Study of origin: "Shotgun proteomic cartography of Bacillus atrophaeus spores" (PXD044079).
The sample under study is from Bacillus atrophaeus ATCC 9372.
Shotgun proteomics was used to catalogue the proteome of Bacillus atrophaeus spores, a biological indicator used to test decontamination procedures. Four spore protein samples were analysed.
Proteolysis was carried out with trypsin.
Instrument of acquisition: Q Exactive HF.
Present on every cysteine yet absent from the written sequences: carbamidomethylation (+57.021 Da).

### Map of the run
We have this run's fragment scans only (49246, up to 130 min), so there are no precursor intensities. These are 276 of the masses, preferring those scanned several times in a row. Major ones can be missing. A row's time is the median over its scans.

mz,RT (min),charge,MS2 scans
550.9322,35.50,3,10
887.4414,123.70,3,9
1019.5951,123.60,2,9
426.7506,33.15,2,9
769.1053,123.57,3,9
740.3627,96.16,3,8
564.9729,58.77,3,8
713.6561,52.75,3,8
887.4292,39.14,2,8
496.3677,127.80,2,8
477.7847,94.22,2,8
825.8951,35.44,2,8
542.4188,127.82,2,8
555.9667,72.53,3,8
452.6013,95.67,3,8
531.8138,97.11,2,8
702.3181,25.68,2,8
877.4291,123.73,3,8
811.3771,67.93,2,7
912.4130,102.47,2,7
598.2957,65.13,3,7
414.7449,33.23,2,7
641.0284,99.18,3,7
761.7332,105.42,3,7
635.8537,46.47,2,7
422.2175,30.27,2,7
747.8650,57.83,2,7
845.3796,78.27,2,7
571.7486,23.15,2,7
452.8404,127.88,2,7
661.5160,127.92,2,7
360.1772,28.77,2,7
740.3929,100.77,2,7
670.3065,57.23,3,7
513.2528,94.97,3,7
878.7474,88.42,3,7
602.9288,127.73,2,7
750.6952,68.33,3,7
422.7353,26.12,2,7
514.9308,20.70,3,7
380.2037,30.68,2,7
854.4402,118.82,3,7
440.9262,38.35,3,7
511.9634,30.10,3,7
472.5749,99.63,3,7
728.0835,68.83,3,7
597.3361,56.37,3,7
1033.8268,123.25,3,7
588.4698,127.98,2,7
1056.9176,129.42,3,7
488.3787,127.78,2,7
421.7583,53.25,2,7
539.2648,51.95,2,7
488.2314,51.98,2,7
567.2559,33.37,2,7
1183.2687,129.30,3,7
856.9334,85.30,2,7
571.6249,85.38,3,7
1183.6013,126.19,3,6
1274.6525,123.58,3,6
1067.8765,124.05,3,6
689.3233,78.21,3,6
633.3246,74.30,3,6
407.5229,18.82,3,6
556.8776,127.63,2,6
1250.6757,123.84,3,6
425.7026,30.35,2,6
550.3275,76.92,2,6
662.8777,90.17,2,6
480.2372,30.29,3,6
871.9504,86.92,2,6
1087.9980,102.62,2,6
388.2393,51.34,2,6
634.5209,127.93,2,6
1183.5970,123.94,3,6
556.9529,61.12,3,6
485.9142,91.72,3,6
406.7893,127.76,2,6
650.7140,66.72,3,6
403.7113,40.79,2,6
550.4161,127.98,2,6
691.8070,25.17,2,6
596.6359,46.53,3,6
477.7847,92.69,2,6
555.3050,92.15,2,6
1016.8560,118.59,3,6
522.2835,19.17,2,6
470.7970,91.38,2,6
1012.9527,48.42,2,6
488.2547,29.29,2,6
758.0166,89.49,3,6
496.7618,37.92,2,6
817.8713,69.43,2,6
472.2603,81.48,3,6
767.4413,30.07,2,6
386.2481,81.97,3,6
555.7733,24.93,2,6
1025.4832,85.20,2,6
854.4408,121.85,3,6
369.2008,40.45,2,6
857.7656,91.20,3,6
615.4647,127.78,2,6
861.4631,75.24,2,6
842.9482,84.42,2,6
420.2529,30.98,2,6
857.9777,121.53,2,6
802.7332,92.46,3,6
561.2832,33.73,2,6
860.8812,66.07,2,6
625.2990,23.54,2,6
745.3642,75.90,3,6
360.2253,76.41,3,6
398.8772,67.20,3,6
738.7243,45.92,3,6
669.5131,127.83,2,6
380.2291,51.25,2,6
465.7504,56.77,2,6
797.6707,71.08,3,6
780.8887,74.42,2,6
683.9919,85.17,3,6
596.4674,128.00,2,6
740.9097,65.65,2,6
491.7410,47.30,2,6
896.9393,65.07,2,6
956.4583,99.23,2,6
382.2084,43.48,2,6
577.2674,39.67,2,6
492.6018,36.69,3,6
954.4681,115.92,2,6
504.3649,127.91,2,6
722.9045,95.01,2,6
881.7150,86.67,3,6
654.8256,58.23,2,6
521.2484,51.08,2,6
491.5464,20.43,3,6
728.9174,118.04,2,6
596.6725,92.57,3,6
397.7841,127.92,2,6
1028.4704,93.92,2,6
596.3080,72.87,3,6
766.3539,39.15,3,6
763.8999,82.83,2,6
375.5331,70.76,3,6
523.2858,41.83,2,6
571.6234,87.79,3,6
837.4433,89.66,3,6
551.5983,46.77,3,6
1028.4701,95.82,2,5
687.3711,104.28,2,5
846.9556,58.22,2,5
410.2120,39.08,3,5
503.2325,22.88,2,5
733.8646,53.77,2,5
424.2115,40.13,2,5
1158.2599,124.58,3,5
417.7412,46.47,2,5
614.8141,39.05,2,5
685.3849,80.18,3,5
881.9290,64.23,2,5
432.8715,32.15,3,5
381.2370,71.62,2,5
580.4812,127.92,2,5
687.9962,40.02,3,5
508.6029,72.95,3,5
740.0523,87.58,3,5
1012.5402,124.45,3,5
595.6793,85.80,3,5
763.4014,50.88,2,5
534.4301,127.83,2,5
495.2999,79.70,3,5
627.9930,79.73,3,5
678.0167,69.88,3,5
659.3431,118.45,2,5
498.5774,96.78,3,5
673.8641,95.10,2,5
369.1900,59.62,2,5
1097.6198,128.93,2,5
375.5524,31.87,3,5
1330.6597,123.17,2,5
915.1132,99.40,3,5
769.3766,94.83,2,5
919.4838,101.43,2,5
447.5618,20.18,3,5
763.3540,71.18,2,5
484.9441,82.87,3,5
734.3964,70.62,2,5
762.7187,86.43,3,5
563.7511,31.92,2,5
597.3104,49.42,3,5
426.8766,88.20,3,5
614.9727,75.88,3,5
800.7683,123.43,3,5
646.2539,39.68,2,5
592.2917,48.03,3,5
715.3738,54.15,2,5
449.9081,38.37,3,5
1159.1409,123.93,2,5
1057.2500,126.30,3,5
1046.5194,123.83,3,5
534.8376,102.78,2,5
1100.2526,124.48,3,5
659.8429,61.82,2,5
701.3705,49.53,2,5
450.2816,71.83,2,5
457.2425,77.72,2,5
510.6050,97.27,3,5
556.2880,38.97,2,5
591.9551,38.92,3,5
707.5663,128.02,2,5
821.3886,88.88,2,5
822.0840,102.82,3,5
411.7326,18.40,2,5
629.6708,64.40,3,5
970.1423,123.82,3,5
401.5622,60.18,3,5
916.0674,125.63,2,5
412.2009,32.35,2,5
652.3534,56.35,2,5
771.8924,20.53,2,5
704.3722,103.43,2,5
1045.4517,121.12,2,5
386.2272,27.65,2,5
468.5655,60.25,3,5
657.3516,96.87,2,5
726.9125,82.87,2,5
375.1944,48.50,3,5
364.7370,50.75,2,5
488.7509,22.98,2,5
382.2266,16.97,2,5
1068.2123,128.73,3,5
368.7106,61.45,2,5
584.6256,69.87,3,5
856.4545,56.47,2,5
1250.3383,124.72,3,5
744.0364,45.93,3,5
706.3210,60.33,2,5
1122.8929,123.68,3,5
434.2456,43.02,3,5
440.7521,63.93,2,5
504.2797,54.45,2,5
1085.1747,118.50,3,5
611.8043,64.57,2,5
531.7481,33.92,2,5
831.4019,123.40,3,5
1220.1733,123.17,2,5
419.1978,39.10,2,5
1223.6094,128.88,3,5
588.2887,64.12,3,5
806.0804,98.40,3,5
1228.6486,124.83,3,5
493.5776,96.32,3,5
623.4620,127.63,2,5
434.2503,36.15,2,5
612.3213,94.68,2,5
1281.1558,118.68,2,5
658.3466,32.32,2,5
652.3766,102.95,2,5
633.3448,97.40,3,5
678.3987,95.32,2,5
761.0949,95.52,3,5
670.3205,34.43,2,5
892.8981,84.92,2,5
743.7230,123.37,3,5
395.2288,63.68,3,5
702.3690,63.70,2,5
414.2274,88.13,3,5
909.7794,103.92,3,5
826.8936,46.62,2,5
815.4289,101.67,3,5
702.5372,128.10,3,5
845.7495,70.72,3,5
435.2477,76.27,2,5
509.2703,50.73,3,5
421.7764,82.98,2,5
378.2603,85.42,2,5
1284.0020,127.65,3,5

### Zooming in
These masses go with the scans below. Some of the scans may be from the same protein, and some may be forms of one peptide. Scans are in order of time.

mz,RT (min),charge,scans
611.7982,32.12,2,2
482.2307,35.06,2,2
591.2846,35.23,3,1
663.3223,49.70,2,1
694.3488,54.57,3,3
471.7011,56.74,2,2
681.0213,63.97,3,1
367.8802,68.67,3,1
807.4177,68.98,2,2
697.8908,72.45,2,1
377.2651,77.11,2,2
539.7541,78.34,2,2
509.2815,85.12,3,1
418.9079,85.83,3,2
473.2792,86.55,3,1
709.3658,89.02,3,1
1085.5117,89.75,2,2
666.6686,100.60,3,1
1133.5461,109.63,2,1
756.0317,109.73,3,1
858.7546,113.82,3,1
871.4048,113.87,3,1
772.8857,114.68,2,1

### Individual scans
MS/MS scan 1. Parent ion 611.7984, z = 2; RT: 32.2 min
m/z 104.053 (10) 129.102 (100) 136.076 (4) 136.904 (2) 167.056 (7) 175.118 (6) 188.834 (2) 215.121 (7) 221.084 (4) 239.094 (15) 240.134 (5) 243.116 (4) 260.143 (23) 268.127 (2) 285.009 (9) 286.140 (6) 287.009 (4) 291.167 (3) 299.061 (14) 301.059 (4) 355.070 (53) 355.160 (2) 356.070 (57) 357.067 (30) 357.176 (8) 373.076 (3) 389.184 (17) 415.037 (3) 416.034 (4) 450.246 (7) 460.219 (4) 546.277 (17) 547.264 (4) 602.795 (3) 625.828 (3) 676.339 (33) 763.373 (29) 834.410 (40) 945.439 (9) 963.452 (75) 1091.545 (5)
Rank 1: MKEASPEQFR (confident, 99%)
Source protein: Metal-dependent carboxypeptidase (BATR1942_08895, A0ABN3ZD92)
Fragment annotation: y8 963.452 | y7 834.410 | y5 676.339 | y6 763.373 | b2 260.143 | b3 389.184 | y9 2+ 546.277 | M immonium 104.053 | y8-H2O 945.439 | y3 450.246 | y1 175.118 | y9 1091.545 | b4 460.219 | b2-NH3 243.116 | precursor-H2O 2+ 602.795 | internal PEQ 355.160

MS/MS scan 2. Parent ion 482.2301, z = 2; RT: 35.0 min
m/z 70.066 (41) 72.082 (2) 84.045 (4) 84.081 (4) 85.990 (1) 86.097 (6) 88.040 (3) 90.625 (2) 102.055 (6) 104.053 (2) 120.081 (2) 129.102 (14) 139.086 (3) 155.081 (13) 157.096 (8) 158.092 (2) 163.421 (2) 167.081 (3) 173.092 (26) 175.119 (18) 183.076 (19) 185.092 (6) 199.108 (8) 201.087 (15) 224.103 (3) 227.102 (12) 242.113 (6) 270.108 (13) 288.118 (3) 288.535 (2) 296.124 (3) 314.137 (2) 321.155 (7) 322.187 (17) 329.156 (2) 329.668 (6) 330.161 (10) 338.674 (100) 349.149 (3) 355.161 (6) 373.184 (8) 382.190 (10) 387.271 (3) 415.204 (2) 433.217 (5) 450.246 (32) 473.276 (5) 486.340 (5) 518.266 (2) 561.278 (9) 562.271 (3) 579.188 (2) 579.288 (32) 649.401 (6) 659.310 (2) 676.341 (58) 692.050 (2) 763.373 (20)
Compared with scan 1, this peptide measures about 259.14 Da lighter. Recurring here: that scan's y1, y3, y5 and y6. Moved by the same mass: scan 1's b4 to 201.087 (b2 here).
Rank 1: EASPEQFR (confident, 99%)
Source protein: Metal-dependent carboxypeptidase (BATR1942_08895, A0ABN3ZD92)
Fragment annotation: y5 2+ 338.674 | y5 676.341 | P immonium 70.066 | y4 579.288 | y3 450.246 | a2 173.092 | y6 763.373 | b2-H2O 183.076 | y1 175.119 | y2 322.187 | b2 201.087 | b3-H2O 270.108 | internal PE 227.102 | y5-NH3 2+ 330.161 | y6 2+ 382.190 | y4-H2O 561.278 | y6-H2O 2+ 373.184 | internal SP-CO 157.096 | internal PE-CO 199.108 | internal SP 185.092 | internal PEQ 355.161 | y5-H2O 2+ 329.668 | a1 102.055 | y3-NH3 433.217 | E-H2O immonium 84.045 | internal SP-H2O 167.081 | internal SPE-H2O 296.124 | b3 288.118 | y5-NH3 659.310 | internal SPE 314.137 | F immonium 120.081 | y1-NH3 158.092

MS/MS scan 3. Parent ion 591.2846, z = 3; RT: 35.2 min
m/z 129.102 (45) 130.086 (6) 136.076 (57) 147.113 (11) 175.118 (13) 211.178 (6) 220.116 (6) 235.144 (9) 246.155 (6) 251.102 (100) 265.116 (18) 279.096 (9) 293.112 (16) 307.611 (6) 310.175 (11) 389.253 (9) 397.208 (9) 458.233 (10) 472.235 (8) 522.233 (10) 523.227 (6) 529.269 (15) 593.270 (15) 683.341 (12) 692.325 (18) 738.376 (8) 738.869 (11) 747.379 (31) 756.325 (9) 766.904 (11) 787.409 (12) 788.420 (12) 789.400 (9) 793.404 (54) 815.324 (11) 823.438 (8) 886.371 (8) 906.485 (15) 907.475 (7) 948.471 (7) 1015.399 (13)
Rank 1: DYEENSKIPEKEYK (fairly confident, 90%)
Source protein: Metal-dependent carboxypeptidase (BATR1942_08895, A0ABN3ZD92)
Fragment annotation: a2 251.102 | Y immonium 136.076 | y6 793.404 | y1-H2O 129.102 | y12 2+ 747.379 | internal YE-CO 265.116 | internal YE 293.112 | y7 906.485 | y12-NH3 2+ 738.869 | y1 147.113 | y2 310.175 | b2 279.096 | y6 2+ 397.208 | y12-H2O 2+ 738.376 | y1-NH3 130.086 | y3 2+ 220.116

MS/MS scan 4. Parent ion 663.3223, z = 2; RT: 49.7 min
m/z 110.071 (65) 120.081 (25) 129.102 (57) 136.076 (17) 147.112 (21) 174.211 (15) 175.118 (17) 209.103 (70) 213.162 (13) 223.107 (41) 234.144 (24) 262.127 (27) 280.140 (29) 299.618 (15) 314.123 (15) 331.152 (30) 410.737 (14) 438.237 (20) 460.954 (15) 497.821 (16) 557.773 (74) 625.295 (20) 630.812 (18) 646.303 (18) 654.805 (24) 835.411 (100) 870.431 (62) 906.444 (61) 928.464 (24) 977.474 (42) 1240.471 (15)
Rank 1: NPHAAPGGWGFSK (confident, 99%)
Source protein: Squalene-hopene cyclase (BATR1942_08330, A0ABM5LXG9)
Fragment annotation: y8 835.411 | y11 2+ 557.773 | internal HA 209.103 | H immonium 110.071 | y9 906.444 | y1-H2O 129.102 | y10 977.474 | b3-H2O 331.152 | internal HAA 280.140 | F immonium 120.081 | y2 234.144 | precursor-NH3 2+ 654.805 | y1 147.112 | y4 438.237

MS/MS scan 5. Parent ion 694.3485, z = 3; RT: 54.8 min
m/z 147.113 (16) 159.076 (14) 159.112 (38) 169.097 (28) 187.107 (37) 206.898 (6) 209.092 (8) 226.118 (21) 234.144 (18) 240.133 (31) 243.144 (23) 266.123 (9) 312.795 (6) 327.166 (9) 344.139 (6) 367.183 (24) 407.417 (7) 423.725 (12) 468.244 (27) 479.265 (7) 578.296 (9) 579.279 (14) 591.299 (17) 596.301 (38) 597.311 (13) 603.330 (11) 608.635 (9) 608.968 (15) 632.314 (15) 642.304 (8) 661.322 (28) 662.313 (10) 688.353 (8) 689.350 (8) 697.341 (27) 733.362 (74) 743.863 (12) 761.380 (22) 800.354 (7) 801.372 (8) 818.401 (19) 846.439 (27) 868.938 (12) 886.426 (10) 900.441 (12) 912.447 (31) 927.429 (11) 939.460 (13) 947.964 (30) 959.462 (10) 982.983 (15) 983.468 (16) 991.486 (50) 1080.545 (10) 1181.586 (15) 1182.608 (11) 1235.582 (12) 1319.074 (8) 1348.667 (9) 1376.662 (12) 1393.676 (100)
Rank 1: VSASTNKPDTSFIHQSFSK (confident, 99%)
Source protein: Metal-dependent carboxypeptidase (BATR1942_08895, A0ABN3ZD92)
Fragment annotation: y12 1393.676 | y6 733.362 | y18 2+ 991.486 | a2 159.112 | y5 596.301 | b2 187.107 | y16 2+ 912.447 | b3-H2O 240.133 | y17 2+ 947.964 | b2-H2O 169.097 | y18 3+ 661.322 | y7 846.439 | y12 2+ 697.341 | y4 468.244 | y6 2+ 367.183 | internal NK 243.144 | y13 2+ 761.380 | y14 2+ 818.401 | y2 234.144 | y10 2+ 591.299 | b10-H2O 983.468 | y1 147.113 | y18-NH3 2+ 982.983 | y16 3+ isotope 608.968 | y17 3+ 632.314 | y10 1181.586 | internal SA 159.076 | y5-NH3 579.279 | y17-NH3 2+ 939.460 | y7 2+ 423.725 | b9 900.441 | b12 1235.582 | y15 2+ 868.938 | y12-NH3 1376.662 | y9 1080.545 | b18-NH3 2+ 959.462 | internal HQ 266.123 | b4-H2O 327.166 | b13 1348.667 | y16 3+ 608.635 | y5-H2O 578.296 | b7 688.353

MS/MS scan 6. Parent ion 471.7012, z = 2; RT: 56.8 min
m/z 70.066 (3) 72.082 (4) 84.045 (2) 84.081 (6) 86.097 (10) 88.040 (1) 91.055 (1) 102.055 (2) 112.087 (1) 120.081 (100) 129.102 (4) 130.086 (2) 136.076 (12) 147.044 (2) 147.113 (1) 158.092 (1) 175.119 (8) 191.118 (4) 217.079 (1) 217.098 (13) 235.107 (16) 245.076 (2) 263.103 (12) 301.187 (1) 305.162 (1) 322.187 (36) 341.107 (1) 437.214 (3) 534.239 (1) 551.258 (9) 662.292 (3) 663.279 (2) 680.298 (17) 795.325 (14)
Rank 1: FDENDFR (confident, 99%)
Source protein: Metal-dependent carboxypeptidase (BATR1942_08895, A0ABN3ZD92)
Fragment annotation: F immonium 120.081 | y2 322.187 | y5 680.298 | a2 235.107 | y6 795.325 | b2 263.103 | y4 551.258 | y1 175.119 | y3 437.214 | y5-H2O 662.292 | E immonium 102.055 | y5-NH3 663.279 | internal DE 245.076 | E-H2O immonium 84.045 | R-NH3 immonium 112.087 | y2-NH3 305.162 | y1-NH3 158.092 | D immonium 88.040

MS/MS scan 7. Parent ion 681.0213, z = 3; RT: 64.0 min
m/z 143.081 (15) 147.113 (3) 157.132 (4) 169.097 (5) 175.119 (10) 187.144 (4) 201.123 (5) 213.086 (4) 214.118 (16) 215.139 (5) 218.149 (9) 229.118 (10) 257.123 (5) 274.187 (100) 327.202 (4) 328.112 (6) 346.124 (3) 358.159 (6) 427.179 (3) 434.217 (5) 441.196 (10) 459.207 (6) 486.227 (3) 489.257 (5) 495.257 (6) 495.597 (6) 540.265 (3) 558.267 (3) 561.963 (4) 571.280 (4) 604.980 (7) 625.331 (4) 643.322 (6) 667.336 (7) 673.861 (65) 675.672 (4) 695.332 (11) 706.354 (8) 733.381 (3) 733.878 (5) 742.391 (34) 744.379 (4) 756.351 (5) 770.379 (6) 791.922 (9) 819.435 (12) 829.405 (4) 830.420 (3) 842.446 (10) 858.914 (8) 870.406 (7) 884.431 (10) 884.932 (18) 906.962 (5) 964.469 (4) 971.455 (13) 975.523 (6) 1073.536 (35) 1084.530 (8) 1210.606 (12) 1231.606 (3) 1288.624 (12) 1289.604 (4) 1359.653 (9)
Rank 1: LDETVHPFATTINRGDVR (confident, 99%)
Source protein: Metal-dependent carboxypeptidase (BATR1942_08895, A0ABN3ZD92)
Fragment annotation: y2 274.187 | y12 2+ 673.861 | y13 2+ 742.391 | b16 2+ isotope 884.932 | b6 695.332 | b2 229.118 | b16 2+ 884.431 | y1 175.119 | y15 2+ 842.446 | b4-H2O 441.196 | y14 2+ 791.922 | a6 667.336 | y16 3+ 604.980 | b3 358.159 | y17 3+ 643.322 | internal DET-H2O 328.112 | b4 459.207 | a2 201.123 | y13-NH3 2+ 733.878 | y16 2+ 906.962 | internal TI 215.139 | y11 2+ 625.331 | internal TI-CO 187.144 | y17 2+ 964.469 | y15 3+ 561.963 | internal DET 346.124 | y13-H2O 2+ 733.381 | b5 558.267 | b5-H2O 540.265
Probable second peptide in the scan: AAALTGAQAGFLTNGQHTDAK, charge 3, m/z 681.68; its peaks: b2 143.081 | y1 147.113 | b3 214.118 | y2 218.149 | b4 327.202 | y5 571.280 | y8 870.406 | y9 971.455 | y10 1084.530 | y11 1231.606 | y12 1288.624 | y13 1359.653

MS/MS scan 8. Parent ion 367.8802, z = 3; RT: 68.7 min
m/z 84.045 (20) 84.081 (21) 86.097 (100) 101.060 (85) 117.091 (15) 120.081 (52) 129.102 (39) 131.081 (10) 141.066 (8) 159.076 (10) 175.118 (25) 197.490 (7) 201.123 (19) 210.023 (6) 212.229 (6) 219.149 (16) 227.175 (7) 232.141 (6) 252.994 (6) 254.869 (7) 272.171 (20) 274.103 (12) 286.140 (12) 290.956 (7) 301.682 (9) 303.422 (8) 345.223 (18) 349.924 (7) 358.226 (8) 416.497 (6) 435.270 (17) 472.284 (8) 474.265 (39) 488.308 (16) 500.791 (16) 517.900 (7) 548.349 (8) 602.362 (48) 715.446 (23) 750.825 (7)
Rank 1: TGDILKELGR (confident, 99%)
Source protein: Coenzyme A biosynthesis bifunctional protein CoaBC (coaBC, A0ABN3Z8F5)
Fragment annotation: L/I immonium 86.097 | y5 602.362 | y4 474.265 | y1 175.118 | y6 715.446 | K-NH3 immonium 84.081 | E-H2O immonium 84.045 | y3 345.223 | y9 2+ 500.791 | internal GDI 286.140 | b3 274.103 | a2 131.081 | b2 159.076 | y5 2+ 301.682 | b2-H2O 141.066 | y6 2+ 358.226 | y8 2+ 472.284 | internal IL 227.175 | y2 232.141

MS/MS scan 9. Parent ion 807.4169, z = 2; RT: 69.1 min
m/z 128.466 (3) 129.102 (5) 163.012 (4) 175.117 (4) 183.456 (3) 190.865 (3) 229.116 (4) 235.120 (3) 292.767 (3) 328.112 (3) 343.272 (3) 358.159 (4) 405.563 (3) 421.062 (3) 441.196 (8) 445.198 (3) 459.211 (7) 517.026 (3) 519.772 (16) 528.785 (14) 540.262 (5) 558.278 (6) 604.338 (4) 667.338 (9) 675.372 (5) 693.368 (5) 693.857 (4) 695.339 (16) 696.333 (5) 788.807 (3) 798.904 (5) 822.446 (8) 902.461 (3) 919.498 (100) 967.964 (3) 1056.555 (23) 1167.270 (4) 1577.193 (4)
Against scan 7, this peptide measures about 427.22 Da lighter. Recurring here: scan 7's b2, b3, b4, b5, b6 and y1. Moved by the same mass, divided by the ion's charge: scan 7's y13 2+ to 528.785 (y9 2+ here).
Rank 1: LDETVHPFATTINR (confident, 99%)
Source protein: Metal-dependent carboxypeptidase (BATR1942_08895, A0ABN3ZD92)
Fragment annotation: y8 919.498 | y9 1056.555 | b6 695.339 | y9-H2O 2+ 519.772 | y9 2+ 528.785 | a6 667.338 | y7 822.446 | b4-H2O 441.196 | b4 459.211 | b5 558.278 | b5-H2O 540.262 | y12 2+ 693.368 | y6 675.372 | precursor-NH3 2+ 798.904 | b3 358.159 | b2 229.116 | y1 175.117 | y5 604.338 | y8-NH3 902.461 | internal HP 235.120

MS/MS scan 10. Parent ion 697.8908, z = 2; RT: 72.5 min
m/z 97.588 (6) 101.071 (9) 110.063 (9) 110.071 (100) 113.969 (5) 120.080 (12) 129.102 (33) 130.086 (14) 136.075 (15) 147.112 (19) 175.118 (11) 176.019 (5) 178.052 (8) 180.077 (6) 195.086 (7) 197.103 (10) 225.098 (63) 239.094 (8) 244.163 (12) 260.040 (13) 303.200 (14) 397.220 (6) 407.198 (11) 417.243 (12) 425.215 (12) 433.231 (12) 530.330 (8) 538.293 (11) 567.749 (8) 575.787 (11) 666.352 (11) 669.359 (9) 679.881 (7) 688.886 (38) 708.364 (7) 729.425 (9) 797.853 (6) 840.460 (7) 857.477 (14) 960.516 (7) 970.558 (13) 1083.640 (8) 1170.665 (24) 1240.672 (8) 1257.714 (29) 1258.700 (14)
Rank 1: HSSIIQQALNGVK (confident, 99%)
Source protein: Squalene-hopene cyclase (BATR1942_08330, A0ABM5LXG9)
Fragment annotation: H immonium 110.071 | b2 225.098 | precursor-H2O 2+ 688.886 | y1-H2O 129.102 | y12 1257.714 | y11 1170.665 | y1 147.112 | y1-NH3 130.086 | y8 857.477 | y3 303.200 | y9 970.558 | b8 2+ 433.231 | y4 417.243 | b4 425.215 | b6 666.352 | b4-H2O 407.198 | b5 538.293 | a2 197.103 | Q immonium 101.071 | y7 729.425 | y10 1083.640 | y5 530.330 | y12-NH3 1240.672 | y8-NH3 840.460 | b9-H2O 960.516

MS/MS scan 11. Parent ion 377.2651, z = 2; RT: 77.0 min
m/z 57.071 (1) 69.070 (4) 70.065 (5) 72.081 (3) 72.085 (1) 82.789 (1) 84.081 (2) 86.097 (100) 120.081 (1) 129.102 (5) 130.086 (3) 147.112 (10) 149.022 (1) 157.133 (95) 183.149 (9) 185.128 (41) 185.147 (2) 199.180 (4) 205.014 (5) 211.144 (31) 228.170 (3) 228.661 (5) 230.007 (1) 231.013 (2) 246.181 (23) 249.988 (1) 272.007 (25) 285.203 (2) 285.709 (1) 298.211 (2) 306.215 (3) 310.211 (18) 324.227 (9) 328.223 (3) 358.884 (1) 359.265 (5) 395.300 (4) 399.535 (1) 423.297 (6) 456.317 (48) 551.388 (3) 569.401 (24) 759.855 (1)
Rank 1: AIIPLVK (confident, 99%)
Source protein: Metal-dependent carboxypeptidase (BATR1942_08895, A0ABN3ZD92)
Fragment annotation: L/I immonium 86.097 | a2 157.133 | y4 456.317 | b2 185.128 | internal IP 211.144 | y5 569.401 | y2 246.181 | internal PLV 310.211 | y1 147.112 | internal IP-CO 183.149 | internal IIP 324.227 | internal IPLV 423.297 | y1-H2O 129.102 | y4 2+ 228.661 | P immonium 70.065 | y3 359.265 | V immonium 72.081 | y1-NH3 130.086 | y2-H2O 228.170 | b3 298.211 | K-NH3 immonium 84.081 | y5 2+ 285.203

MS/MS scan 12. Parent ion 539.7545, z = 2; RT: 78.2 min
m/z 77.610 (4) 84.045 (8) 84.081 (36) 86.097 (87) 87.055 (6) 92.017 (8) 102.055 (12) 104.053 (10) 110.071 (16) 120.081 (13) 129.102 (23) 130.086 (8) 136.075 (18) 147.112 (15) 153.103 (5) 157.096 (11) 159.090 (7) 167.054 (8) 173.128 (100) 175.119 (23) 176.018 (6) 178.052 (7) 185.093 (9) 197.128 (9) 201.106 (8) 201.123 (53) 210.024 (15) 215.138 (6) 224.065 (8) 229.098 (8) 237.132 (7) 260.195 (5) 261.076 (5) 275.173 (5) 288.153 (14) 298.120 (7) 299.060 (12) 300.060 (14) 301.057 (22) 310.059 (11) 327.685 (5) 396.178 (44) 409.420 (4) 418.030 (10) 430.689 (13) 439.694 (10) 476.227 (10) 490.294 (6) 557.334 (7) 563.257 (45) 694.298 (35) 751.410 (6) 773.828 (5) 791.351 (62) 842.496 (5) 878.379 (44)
Rank 1: SLSPMSWDR (confident, 99%)
Source protein: Squalene-hopene cyclase (BATR1942_08330, A0ABM5LXG9)
Fragment annotation: a2 173.128 | L/I immonium 86.097 | y6 791.351 | b2 201.123 | y4 563.257 | y7 878.379 | y6 2+ 396.178 | y5 694.298 | y1 175.119 | b3 288.153 | y7-H2O 2+ 430.689 | internal SP-CO 157.096 | y3 476.227 | y7 2+ 439.694 | M immonium 104.053 | internal SP 185.093 | internal PM 229.098 | internal PM-CO 201.106 | W immonium 159.090

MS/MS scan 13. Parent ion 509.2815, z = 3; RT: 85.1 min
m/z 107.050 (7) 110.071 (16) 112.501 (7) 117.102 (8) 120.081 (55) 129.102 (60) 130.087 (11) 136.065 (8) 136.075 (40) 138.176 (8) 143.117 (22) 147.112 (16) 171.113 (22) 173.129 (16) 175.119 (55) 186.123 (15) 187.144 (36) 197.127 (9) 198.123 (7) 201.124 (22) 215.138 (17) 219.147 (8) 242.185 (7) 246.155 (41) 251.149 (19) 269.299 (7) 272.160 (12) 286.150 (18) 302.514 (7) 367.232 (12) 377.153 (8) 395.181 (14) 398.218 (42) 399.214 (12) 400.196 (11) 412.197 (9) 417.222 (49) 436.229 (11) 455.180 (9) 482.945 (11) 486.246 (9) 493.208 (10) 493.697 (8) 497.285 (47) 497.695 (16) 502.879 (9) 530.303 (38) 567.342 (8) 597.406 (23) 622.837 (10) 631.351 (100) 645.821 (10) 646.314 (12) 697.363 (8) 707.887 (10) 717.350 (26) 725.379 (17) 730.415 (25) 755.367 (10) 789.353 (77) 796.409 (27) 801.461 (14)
Rank 1: IHFVPMAVTLNQR (confident, 99%)
Source protein: Squalene-hopene cyclase (BATR1942_08330, A0ABM5LXG9)
Fragment annotation: y5 631.351 | y1 175.119 | F immonium 120.081 | y3 417.222 | b4 497.285 | b3 398.218 | y4 530.303 | internal TL-CO 187.144 | b7 796.409 | y6 730.415 | internal VT 201.124 | internal AV-CO 143.117 | internal AV 171.113 | b2 251.149 | y2-NH3 286.150 | internal TL 215.138 | b6 725.379 | H immonium 110.071 | internal VT-CO 173.129 | y7 801.461 | internal AVT 272.160 | y3-NH3 400.196 | internal VP 197.127

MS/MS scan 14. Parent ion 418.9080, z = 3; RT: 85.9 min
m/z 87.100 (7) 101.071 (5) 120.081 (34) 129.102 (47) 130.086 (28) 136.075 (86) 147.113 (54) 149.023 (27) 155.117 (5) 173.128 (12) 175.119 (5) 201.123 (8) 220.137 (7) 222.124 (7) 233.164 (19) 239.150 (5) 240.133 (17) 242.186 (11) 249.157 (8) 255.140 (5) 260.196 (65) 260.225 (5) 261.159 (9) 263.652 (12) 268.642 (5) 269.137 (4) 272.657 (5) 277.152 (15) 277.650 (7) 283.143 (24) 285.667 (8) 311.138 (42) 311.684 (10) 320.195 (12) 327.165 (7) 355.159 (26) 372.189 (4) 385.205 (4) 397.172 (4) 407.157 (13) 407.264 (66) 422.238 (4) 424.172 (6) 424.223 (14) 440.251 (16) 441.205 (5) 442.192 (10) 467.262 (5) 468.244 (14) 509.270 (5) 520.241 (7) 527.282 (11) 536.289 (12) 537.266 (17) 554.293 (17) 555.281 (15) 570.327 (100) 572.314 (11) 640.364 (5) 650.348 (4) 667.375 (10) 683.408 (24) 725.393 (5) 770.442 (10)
Rank 1: QKDLSLYFLK (confident, 99%)
Source protein: Metal-dependent carboxypeptidase (BATR1942_08895, A0ABN3ZD92)
Fragment annotation: y4 570.327 | Y immonium 136.075 | y3 407.264 | y2 260.196 | y1 147.113 | y1-H2O 129.102 | internal YF 311.138 | b2-H2O 2+ 120.081 | y1-NH3 130.086 | b3-NH3 355.159 | internal YF-CO 283.143 | y5 683.408 | internal FL-CO 233.164 | b5-H2O 554.293 | b2-NH3 240.133 | b5-NH3 555.281 | y4-NH3 2+ 277.152 | b4-NH3 468.244 | internal LYF 424.223 | internal LS-CO 173.128 | y2-H2O 242.186 | b6-H2O 667.375 | y6 770.442 | internal FL 261.159 | internal LS 201.123 | y4 2+ 285.667 | b5-H2O 2+ 277.650 | b2-H2O 239.150 | b4-H2O 467.262 | a1 101.071 | b3 372.189

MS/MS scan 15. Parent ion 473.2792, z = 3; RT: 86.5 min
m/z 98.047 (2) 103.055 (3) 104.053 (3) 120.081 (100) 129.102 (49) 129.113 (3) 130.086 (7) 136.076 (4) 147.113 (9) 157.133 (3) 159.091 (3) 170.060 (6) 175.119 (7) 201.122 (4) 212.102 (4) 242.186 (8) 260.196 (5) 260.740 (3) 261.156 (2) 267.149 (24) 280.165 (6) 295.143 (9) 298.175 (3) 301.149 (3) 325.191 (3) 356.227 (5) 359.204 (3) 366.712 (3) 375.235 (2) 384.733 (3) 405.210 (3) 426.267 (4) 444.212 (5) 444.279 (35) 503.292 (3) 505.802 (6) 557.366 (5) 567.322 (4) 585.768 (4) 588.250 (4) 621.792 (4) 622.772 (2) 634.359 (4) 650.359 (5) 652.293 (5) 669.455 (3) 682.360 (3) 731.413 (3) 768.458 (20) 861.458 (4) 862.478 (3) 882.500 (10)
Rank 1: FFLKNPNIPSLK (confident, 99%)
Source protein: Squalene-hopene cyclase (BATR1942_08330, A0ABM5LXG9)
Fragment annotation: F immonium 120.081 | y1-H2O 129.102 | y4 444.279 | a2 267.149 | y7 768.458 | y8 882.500 | b2 295.143 | y1 147.113 | y2-H2O 242.186 | y1-NH3 130.086 | y9 2+ 505.802 | internal IPS-H2O 280.165 | b5 650.359 | y2 260.196 | y5 557.366 | internal LKN 356.227 | internal SL 201.122 | internal NP 212.102 | b7 861.458 | y4-H2O 426.267 | y7 2+ 384.733 | internal FLKN 503.292 | internal IPS 298.175 | internal FL 261.156

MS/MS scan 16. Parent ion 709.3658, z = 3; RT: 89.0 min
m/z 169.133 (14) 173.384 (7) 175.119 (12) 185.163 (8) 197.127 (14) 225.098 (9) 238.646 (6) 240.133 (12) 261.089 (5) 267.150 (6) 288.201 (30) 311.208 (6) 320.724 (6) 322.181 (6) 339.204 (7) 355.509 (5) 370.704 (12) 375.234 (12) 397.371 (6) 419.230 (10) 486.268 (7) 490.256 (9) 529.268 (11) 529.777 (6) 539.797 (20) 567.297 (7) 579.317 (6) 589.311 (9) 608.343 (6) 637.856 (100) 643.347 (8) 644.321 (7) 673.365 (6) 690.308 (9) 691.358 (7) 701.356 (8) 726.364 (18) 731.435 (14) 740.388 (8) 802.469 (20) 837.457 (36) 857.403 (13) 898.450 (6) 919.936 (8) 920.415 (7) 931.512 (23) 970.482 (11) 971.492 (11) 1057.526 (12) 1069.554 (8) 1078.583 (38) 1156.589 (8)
Rank 1: KISHYEEAVVLMHWDLR (fairly confident, 90%)
Source protein: Metal-dependent carboxypeptidase (BATR1942_08895, A0ABN3ZD92)
Fragment annotation: y2 288.201 | y5 726.364 | y6 857.403 | b9 1057.526 | y1 175.119 | y7 isotope 971.492 | b9 2+ 529.268 | y7 970.482 | y4 589.311 | b10 1156.589 | b15 2+ 919.936 | y8 1069.554 | b3-H2O 311.208

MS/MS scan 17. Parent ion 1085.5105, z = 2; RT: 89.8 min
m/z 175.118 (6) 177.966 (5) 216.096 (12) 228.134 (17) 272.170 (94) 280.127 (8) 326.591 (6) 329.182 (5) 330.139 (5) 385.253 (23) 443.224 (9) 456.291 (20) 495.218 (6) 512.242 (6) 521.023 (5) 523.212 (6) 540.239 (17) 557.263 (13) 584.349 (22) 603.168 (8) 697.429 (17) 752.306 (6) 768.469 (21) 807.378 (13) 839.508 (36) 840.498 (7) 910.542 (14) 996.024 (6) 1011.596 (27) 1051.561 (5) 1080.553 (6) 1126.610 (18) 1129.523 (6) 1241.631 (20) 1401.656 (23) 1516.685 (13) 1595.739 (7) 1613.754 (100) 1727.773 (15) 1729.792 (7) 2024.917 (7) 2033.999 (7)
Rank 1: INTNNPDCDDTAAALQAIPR (confident, 99%)
Source protein: Squalene-hopene cyclase (BATR1942_08330, A0ABM5LXG9)
Fragment annotation: y15 1613.754 | y2 272.170 | y8 839.508 | y10 1011.596 | y13 1401.656 | y3 385.253 | y5 584.349 | y7 768.469 | y4 456.291 | y12 1241.631 | y11 1126.610 | y6 697.429 | b5-NH3 540.239 | b2 228.134 | y16 1727.773 | y9 910.542 | y15 2+ 807.378 | y14 1516.685 | b5 557.263 | internal NT 216.096 | b4 443.224 | internal PDCDD 603.168 | y15-H2O 1595.739 | y1 175.118 | b7-NH3 752.306 | b3 329.182 | internal NTN 330.139

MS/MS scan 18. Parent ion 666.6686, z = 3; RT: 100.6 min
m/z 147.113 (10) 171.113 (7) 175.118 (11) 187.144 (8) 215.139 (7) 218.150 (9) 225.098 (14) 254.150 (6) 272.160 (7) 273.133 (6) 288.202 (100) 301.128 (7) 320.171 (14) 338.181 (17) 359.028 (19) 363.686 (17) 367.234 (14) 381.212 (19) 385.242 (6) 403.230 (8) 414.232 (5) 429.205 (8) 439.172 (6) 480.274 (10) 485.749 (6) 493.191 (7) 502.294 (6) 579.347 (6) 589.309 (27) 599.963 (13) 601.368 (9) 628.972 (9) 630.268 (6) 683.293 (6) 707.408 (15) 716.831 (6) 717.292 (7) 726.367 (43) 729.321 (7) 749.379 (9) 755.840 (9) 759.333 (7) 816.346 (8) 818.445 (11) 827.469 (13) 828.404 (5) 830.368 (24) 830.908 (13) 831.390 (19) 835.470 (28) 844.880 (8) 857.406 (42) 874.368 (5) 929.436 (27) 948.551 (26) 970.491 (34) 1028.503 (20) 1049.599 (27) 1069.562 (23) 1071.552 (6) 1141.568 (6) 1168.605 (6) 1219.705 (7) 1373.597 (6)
Against scan 16, this peptide measures about 128.09 Da lighter. The peaks in common include that scan's y1, y2, y4, y5, y6, y7 and y8. Moved by the same mass: that scan's b9 to 929.436 (b8 here), b10 to 1028.503 (b9 here).
Rank 1: ISHYEEAVVLMHWDLR (confident, 99%)
Source protein: Metal-dependent carboxypeptidase (BATR1942_08895, A0ABN3ZD92)
Fragment annotation: y2 288.202 | y5 726.367 | y6 857.406 | y7 970.491 | b8 929.436 | y4 589.309 | b7 830.368 | y8 1069.562 | b9 1028.503 | b3 338.181 | y5 2+ 363.686 | internal SH 225.098 | b3-H2O 320.171 | y13 2+ 830.908 | y14 3+ 599.963 | y1 175.118 | y12 2+ 749.379 | y15 3+ 628.972 | y6 2+ 429.205 | y3 403.230 | internal AV 171.113 | b6 759.333 | internal YEEA 493.191 | internal HY 301.128 | internal HWD 439.172 | y7 2+ 485.749 | internal HY-CO 273.133

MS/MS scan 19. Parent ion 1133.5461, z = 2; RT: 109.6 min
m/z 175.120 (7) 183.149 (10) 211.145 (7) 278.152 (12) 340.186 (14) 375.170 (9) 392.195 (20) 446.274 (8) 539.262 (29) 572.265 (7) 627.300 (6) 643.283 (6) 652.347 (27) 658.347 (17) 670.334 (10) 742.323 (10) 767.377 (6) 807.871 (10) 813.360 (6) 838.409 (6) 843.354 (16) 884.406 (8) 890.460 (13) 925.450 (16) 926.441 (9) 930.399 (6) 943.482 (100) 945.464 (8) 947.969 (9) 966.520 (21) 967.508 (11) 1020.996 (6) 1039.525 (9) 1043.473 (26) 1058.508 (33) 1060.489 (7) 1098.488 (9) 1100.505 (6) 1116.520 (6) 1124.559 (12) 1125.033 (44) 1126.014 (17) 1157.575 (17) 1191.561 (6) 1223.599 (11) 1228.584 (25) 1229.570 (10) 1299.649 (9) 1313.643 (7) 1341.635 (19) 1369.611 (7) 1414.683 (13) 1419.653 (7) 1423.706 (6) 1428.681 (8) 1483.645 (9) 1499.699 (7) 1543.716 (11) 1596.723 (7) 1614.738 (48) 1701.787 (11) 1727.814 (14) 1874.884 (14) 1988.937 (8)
Rank 1: NGAEDRAESIGQLSADIFNMK (confident, 99%)
Source protein: Metal-dependent carboxypeptidase (BATR1942_08895, A0ABN3ZD92)
Fragment annotation: b16 1614.738 | precursor-NH3 2+ 1125.033 | y4 539.262 | y5 652.347 | b10 1043.473 | y3 392.195 | b13 1341.635 | b8 843.354 | y8 925.450 | b17 1727.814 | b18 1874.884 | y16 2+ 890.460 | y2 278.152 | y11 1223.599 | b16 2+ 807.871 | y3-NH3 375.170 | y17 2+ 947.969 | b14 1428.681 | b19 1988.937 | b15 1499.699 | b20 2+ 1060.489 | a13 1313.643 | b16-H2O 1596.723 | y13 1423.706 | y6 767.377 | y7 838.409 | b11 1100.505 | b9 930.399 | b6 643.283

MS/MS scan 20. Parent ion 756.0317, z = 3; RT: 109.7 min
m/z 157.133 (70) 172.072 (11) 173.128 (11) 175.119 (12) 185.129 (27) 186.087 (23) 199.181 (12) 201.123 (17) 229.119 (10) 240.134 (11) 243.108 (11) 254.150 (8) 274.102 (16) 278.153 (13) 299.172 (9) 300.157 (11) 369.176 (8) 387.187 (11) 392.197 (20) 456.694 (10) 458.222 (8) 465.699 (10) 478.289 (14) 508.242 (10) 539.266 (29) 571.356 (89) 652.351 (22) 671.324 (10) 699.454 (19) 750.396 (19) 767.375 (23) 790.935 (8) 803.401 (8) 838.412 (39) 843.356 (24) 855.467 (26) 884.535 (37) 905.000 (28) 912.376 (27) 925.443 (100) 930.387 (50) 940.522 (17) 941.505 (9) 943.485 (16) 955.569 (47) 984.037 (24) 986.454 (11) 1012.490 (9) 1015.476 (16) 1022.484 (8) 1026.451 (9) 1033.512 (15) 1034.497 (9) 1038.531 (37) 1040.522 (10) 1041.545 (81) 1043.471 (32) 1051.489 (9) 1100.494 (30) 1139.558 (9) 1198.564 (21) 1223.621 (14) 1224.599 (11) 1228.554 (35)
The same neutral mass as scan 19, at another charge and at about the same time. Recurring here: that scan's y2, y3, y4, y5, y6, y7, y8 and y11.
Rank 1: NGAEDRAESIGQLSADIFNMK (confident, 99%)
Source protein: Metal-dependent carboxypeptidase (BATR1942_08895, A0ABN3ZD92)
Fragment annotation: y8 925.443 | b9 930.387 | y7 838.412 | y9 1038.531 | b12 1228.554 | b10 1043.471 | b11 1100.494 | y4 539.266 | b9-H2O 912.376 | b8 843.356 | y6 767.375 | internal GQ 186.087 | y5 652.351 | y3 392.197 | internal SI 201.123 | a10 1015.476 | internal SAD 274.102 | y11 1223.621 | y2 278.153 | b3 243.108 | b19-NH3 2+ 986.454 | internal ESIG 387.187 | b2 172.072 | internal SI-CO 173.128 | internal ADI 300.157 | b13 2+ 671.324 | b9 2+ 465.699 | internal DI 229.119 | b9-H2O 2+ 456.694 | b10-NH3 1026.451 | y18 2+ 1012.490 | b20-H2O 2+ 1051.489 | internal IGQ 299.172 | y15-H2O 2+ 803.401

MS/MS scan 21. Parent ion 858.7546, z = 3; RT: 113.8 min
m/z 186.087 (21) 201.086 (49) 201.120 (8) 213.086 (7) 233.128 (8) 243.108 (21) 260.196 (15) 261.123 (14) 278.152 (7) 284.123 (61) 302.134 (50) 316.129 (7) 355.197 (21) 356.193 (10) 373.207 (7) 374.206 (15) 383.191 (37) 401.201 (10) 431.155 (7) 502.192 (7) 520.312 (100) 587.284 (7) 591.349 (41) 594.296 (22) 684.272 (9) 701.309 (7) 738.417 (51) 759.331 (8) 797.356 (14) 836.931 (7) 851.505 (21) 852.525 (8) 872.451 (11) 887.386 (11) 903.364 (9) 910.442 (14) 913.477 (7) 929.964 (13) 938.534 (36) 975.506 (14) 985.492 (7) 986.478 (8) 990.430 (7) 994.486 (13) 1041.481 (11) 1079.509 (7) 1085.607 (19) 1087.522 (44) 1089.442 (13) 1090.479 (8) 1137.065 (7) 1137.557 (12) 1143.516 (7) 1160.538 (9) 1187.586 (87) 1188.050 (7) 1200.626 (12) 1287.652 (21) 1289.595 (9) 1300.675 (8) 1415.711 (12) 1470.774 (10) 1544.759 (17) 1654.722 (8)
Rank 1: AETVWEDAKEQSDFSLFAPYLK (confident, 99%)
Source protein: Metal-dependent carboxypeptidase (BATR1942_08895, A0ABN3ZD92)
Fragment annotation: y4 520.312 | y20 2+ 1187.586 | b3-H2O 284.123 | y6 738.417 | b3 302.134 | b2 201.086 | y18 2+ 1087.522 | y5 591.349 | b4-H2O 383.191 | y8 938.534 | y7 851.505 | y11 1287.652 | y9 1085.607 | y13 1544.759 | internal PYL 374.206 | y2 260.196 | internal PY 261.123 | y16 2+ 929.964 | y17 2+ 994.486 | y10 1200.626 | y12 1415.711 | y19 2+ isotope 1137.557 | y15 2+ 872.451 | b4 401.201 | internal PY-CO 233.128 | b5 587.284 | internal WED 431.155 | y14 2+ 836.931 | internal WE 316.129 | y19 2+ 1137.065 | internal WEDA 502.192 | a4 373.207

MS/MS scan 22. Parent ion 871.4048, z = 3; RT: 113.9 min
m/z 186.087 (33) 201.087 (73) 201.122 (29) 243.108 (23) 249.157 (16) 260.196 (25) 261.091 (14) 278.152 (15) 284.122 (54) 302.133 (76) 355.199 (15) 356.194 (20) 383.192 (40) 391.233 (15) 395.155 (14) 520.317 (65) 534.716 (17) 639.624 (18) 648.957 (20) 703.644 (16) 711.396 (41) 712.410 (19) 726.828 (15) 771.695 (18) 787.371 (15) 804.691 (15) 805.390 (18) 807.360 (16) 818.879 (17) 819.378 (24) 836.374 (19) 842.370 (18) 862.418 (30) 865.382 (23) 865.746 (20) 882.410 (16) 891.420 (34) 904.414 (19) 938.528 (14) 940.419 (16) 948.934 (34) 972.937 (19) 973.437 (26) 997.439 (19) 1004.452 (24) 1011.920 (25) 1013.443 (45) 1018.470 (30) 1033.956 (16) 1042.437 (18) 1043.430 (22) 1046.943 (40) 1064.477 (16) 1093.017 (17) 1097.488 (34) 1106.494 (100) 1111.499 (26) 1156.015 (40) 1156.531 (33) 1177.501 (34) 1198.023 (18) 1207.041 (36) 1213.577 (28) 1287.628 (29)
Rank 1: AETVWEDAKEQSDFSLFAPYLK with a potassium ion in place of a proton (+37.956 Da) (unlocalised) (tentative, 40%)
Source protein: Metal-dependent carboxypeptidase (BATR1942_08895, A0ABN3ZD92), if the peptide is right
Fragment annotation: y18 2+ 1106.494 | b3 302.133 | b2 201.087 | y4 520.317 | b3-H2O 284.122 | b9-NH3 1013.443 | y19 2+ 1156.015 | b18 2+ 1046.943 | b4-H2O 383.192 | y18-H2O 2+ 1097.488 | y15 2+ 891.420 | y16 2+ 948.934 | internal TV 201.122 | y2 260.196 | y17-H2O 2+ 1004.452 | precursor-H2O 3+ 865.382 | y20-NH3 2+ 1198.023 | y15-H2O 2+ 882.410 | y16-NH3 2+ 940.419 | y8 938.528

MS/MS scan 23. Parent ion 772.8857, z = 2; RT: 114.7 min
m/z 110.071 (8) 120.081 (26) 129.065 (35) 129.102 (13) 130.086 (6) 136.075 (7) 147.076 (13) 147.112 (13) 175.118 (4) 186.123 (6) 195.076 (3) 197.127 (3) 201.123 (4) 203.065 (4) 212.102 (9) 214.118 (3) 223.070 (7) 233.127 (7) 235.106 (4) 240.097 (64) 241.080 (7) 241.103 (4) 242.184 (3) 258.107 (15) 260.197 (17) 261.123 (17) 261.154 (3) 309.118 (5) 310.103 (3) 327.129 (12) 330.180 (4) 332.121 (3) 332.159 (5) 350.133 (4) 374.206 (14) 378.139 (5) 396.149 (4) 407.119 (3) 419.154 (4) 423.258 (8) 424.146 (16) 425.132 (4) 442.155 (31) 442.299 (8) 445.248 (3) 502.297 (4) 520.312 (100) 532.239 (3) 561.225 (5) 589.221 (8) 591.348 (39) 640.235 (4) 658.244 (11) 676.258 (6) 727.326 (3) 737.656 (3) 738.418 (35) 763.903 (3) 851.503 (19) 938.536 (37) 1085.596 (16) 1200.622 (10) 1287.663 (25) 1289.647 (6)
Compared with scan 21, the neutral mass is about 1029.49 Da lighter. Shared peaks include that scan's y4, y5, y6, y7, y8, y9, y10 and y11.
Rank 1: EQSDFSLFAPYLK (confident, 99%)
Source protein: Metal-dependent carboxypeptidase (BATR1942_08895, A0ABN3ZD92)
Fragment annotation: y4 520.312 | b2-H2O 240.097 | y5 591.348 | y8 938.536 | y6 738.418 | b4-H2O 442.155 | F immonium 120.081 | y11 1287.663 | y7 851.503 | internal PY 261.123 | y2 260.197 | y9 1085.596 | b2 258.107 | internal PYL 374.206 | y1 147.112 | y1-H2O 129.102 | b3-H2O 327.129 | y10 1200.622 | y3 423.258 | b5-H2O 589.221 | Y immonium 136.075 | b2-NH3 241.080 | internal PY-CO 233.127 | b6-H2O 676.258 | y1-NH3 130.086 | internal APY 332.159 | internal SD 203.065 | internal FS 235.106 | internal SDF 350.133 | internal SL 201.123 | y4-H2O 502.297 | internal SDF-H2O 332.121 | y2-H2O 242.184

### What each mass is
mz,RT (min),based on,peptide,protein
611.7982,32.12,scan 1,MKEASPEQFR,Metal-dependent carboxypeptidase (A0ABN3ZD92)
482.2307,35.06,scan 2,EASPEQFR,Metal-dependent carboxypeptidase (A0ABN3ZD92)
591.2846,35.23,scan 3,DYEENSKIPEKEYK,Metal-dependent carboxypeptidase (A0ABN3ZD92)
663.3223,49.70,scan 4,NPHAAPGGWGFSK,Squalene-hopene cyclase (A0ABM5LXG9)
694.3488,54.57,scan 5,VSASTNKPDTSFIHQSFSK,Metal-dependent carboxypeptidase (A0ABN3ZD92)
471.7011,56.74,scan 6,FDENDFR,Metal-dependent carboxypeptidase (A0ABN3ZD92)
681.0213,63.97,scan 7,LDETVHPFATTINRGDVR,Metal-dependent carboxypeptidase (A0ABN3ZD92)
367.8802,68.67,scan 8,TGDILKELGR,coaBC
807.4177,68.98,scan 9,LDETVHPFATTINR,Metal-dependent carboxypeptidase (A0ABN3ZD92)
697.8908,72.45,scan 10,HSSIIQQALNGVK,Squalene-hopene cyclase (A0ABM5LXG9)
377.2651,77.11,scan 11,AIIPLVK,Metal-dependent carboxypeptidase (A0ABN3ZD92)
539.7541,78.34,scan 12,SLSPMSWDR,Squalene-hopene cyclase (A0ABM5LXG9)
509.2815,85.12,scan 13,IHFVPMAVTLNQR,Squalene-hopene cyclase (A0ABM5LXG9)
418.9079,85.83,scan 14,QKDLSLYFLK,Metal-dependent carboxypeptidase (A0ABN3ZD92)
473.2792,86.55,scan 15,FFLKNPNIPSLK,Squalene-hopene cyclase (A0ABM5LXG9)
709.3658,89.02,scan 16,KISHYEEAVVLMHWDLR,Metal-dependent carboxypeptidase (A0ABN3ZD92)
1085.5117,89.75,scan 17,INTNNPDCDDTAAALQAIPR,Squalene-hopene cyclase (A0ABM5LXG9)
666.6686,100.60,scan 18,ISHYEEAVVLMHWDLR,Metal-dependent carboxypeptidase (A0ABN3ZD92)
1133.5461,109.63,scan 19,NGAEDRAESIGQLSADIFNMK,Metal-dependent carboxypeptidase (A0ABN3ZD92)
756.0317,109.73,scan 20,NGAEDRAESIGQLSADIFNMK,Metal-dependent carboxypeptidase (A0ABN3ZD92)
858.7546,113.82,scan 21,AETVWEDAKEQSDFSLFAPYLK,Metal-dependent carboxypeptidase (A0ABN3ZD92)
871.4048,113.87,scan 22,AETVWEDAKEQSDFSLFAPYLK + a potassium ion in place of a proton (+37.956 Da) (site open) (only a guess),"Metal-dependent carboxypeptidase (A0ABN3ZD92), if the peptide is right"
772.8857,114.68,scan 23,EQSDFSLFAPYLK,Metal-dependent carboxypeptidase (A0ABN3ZD92)

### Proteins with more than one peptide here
- Scans 1, 2, 3, 5, 6, 7, 9, 11, 14, 16, 18, 19, 20, 21 and 23: 14 peptides of Metal-dependent carboxypeptidase (BATR1942_08895, A0ABN3ZD92). These scans cover residues 16-32, 38-58, 91-104, 113-134, 180-186, 188-206, 209-218, 229-246, 251-257 and 319-328 of its 501 residues. Scan 22 may belong here too.
- Scans 4, 10, 12, 13, 15 and 17: 6 peptides of Squalene-hopene cyclase (BATR1942_08330, A0ABM5LXG9). These scans cover residues 171-195, 280-292 and 355-396 of its 629 residues.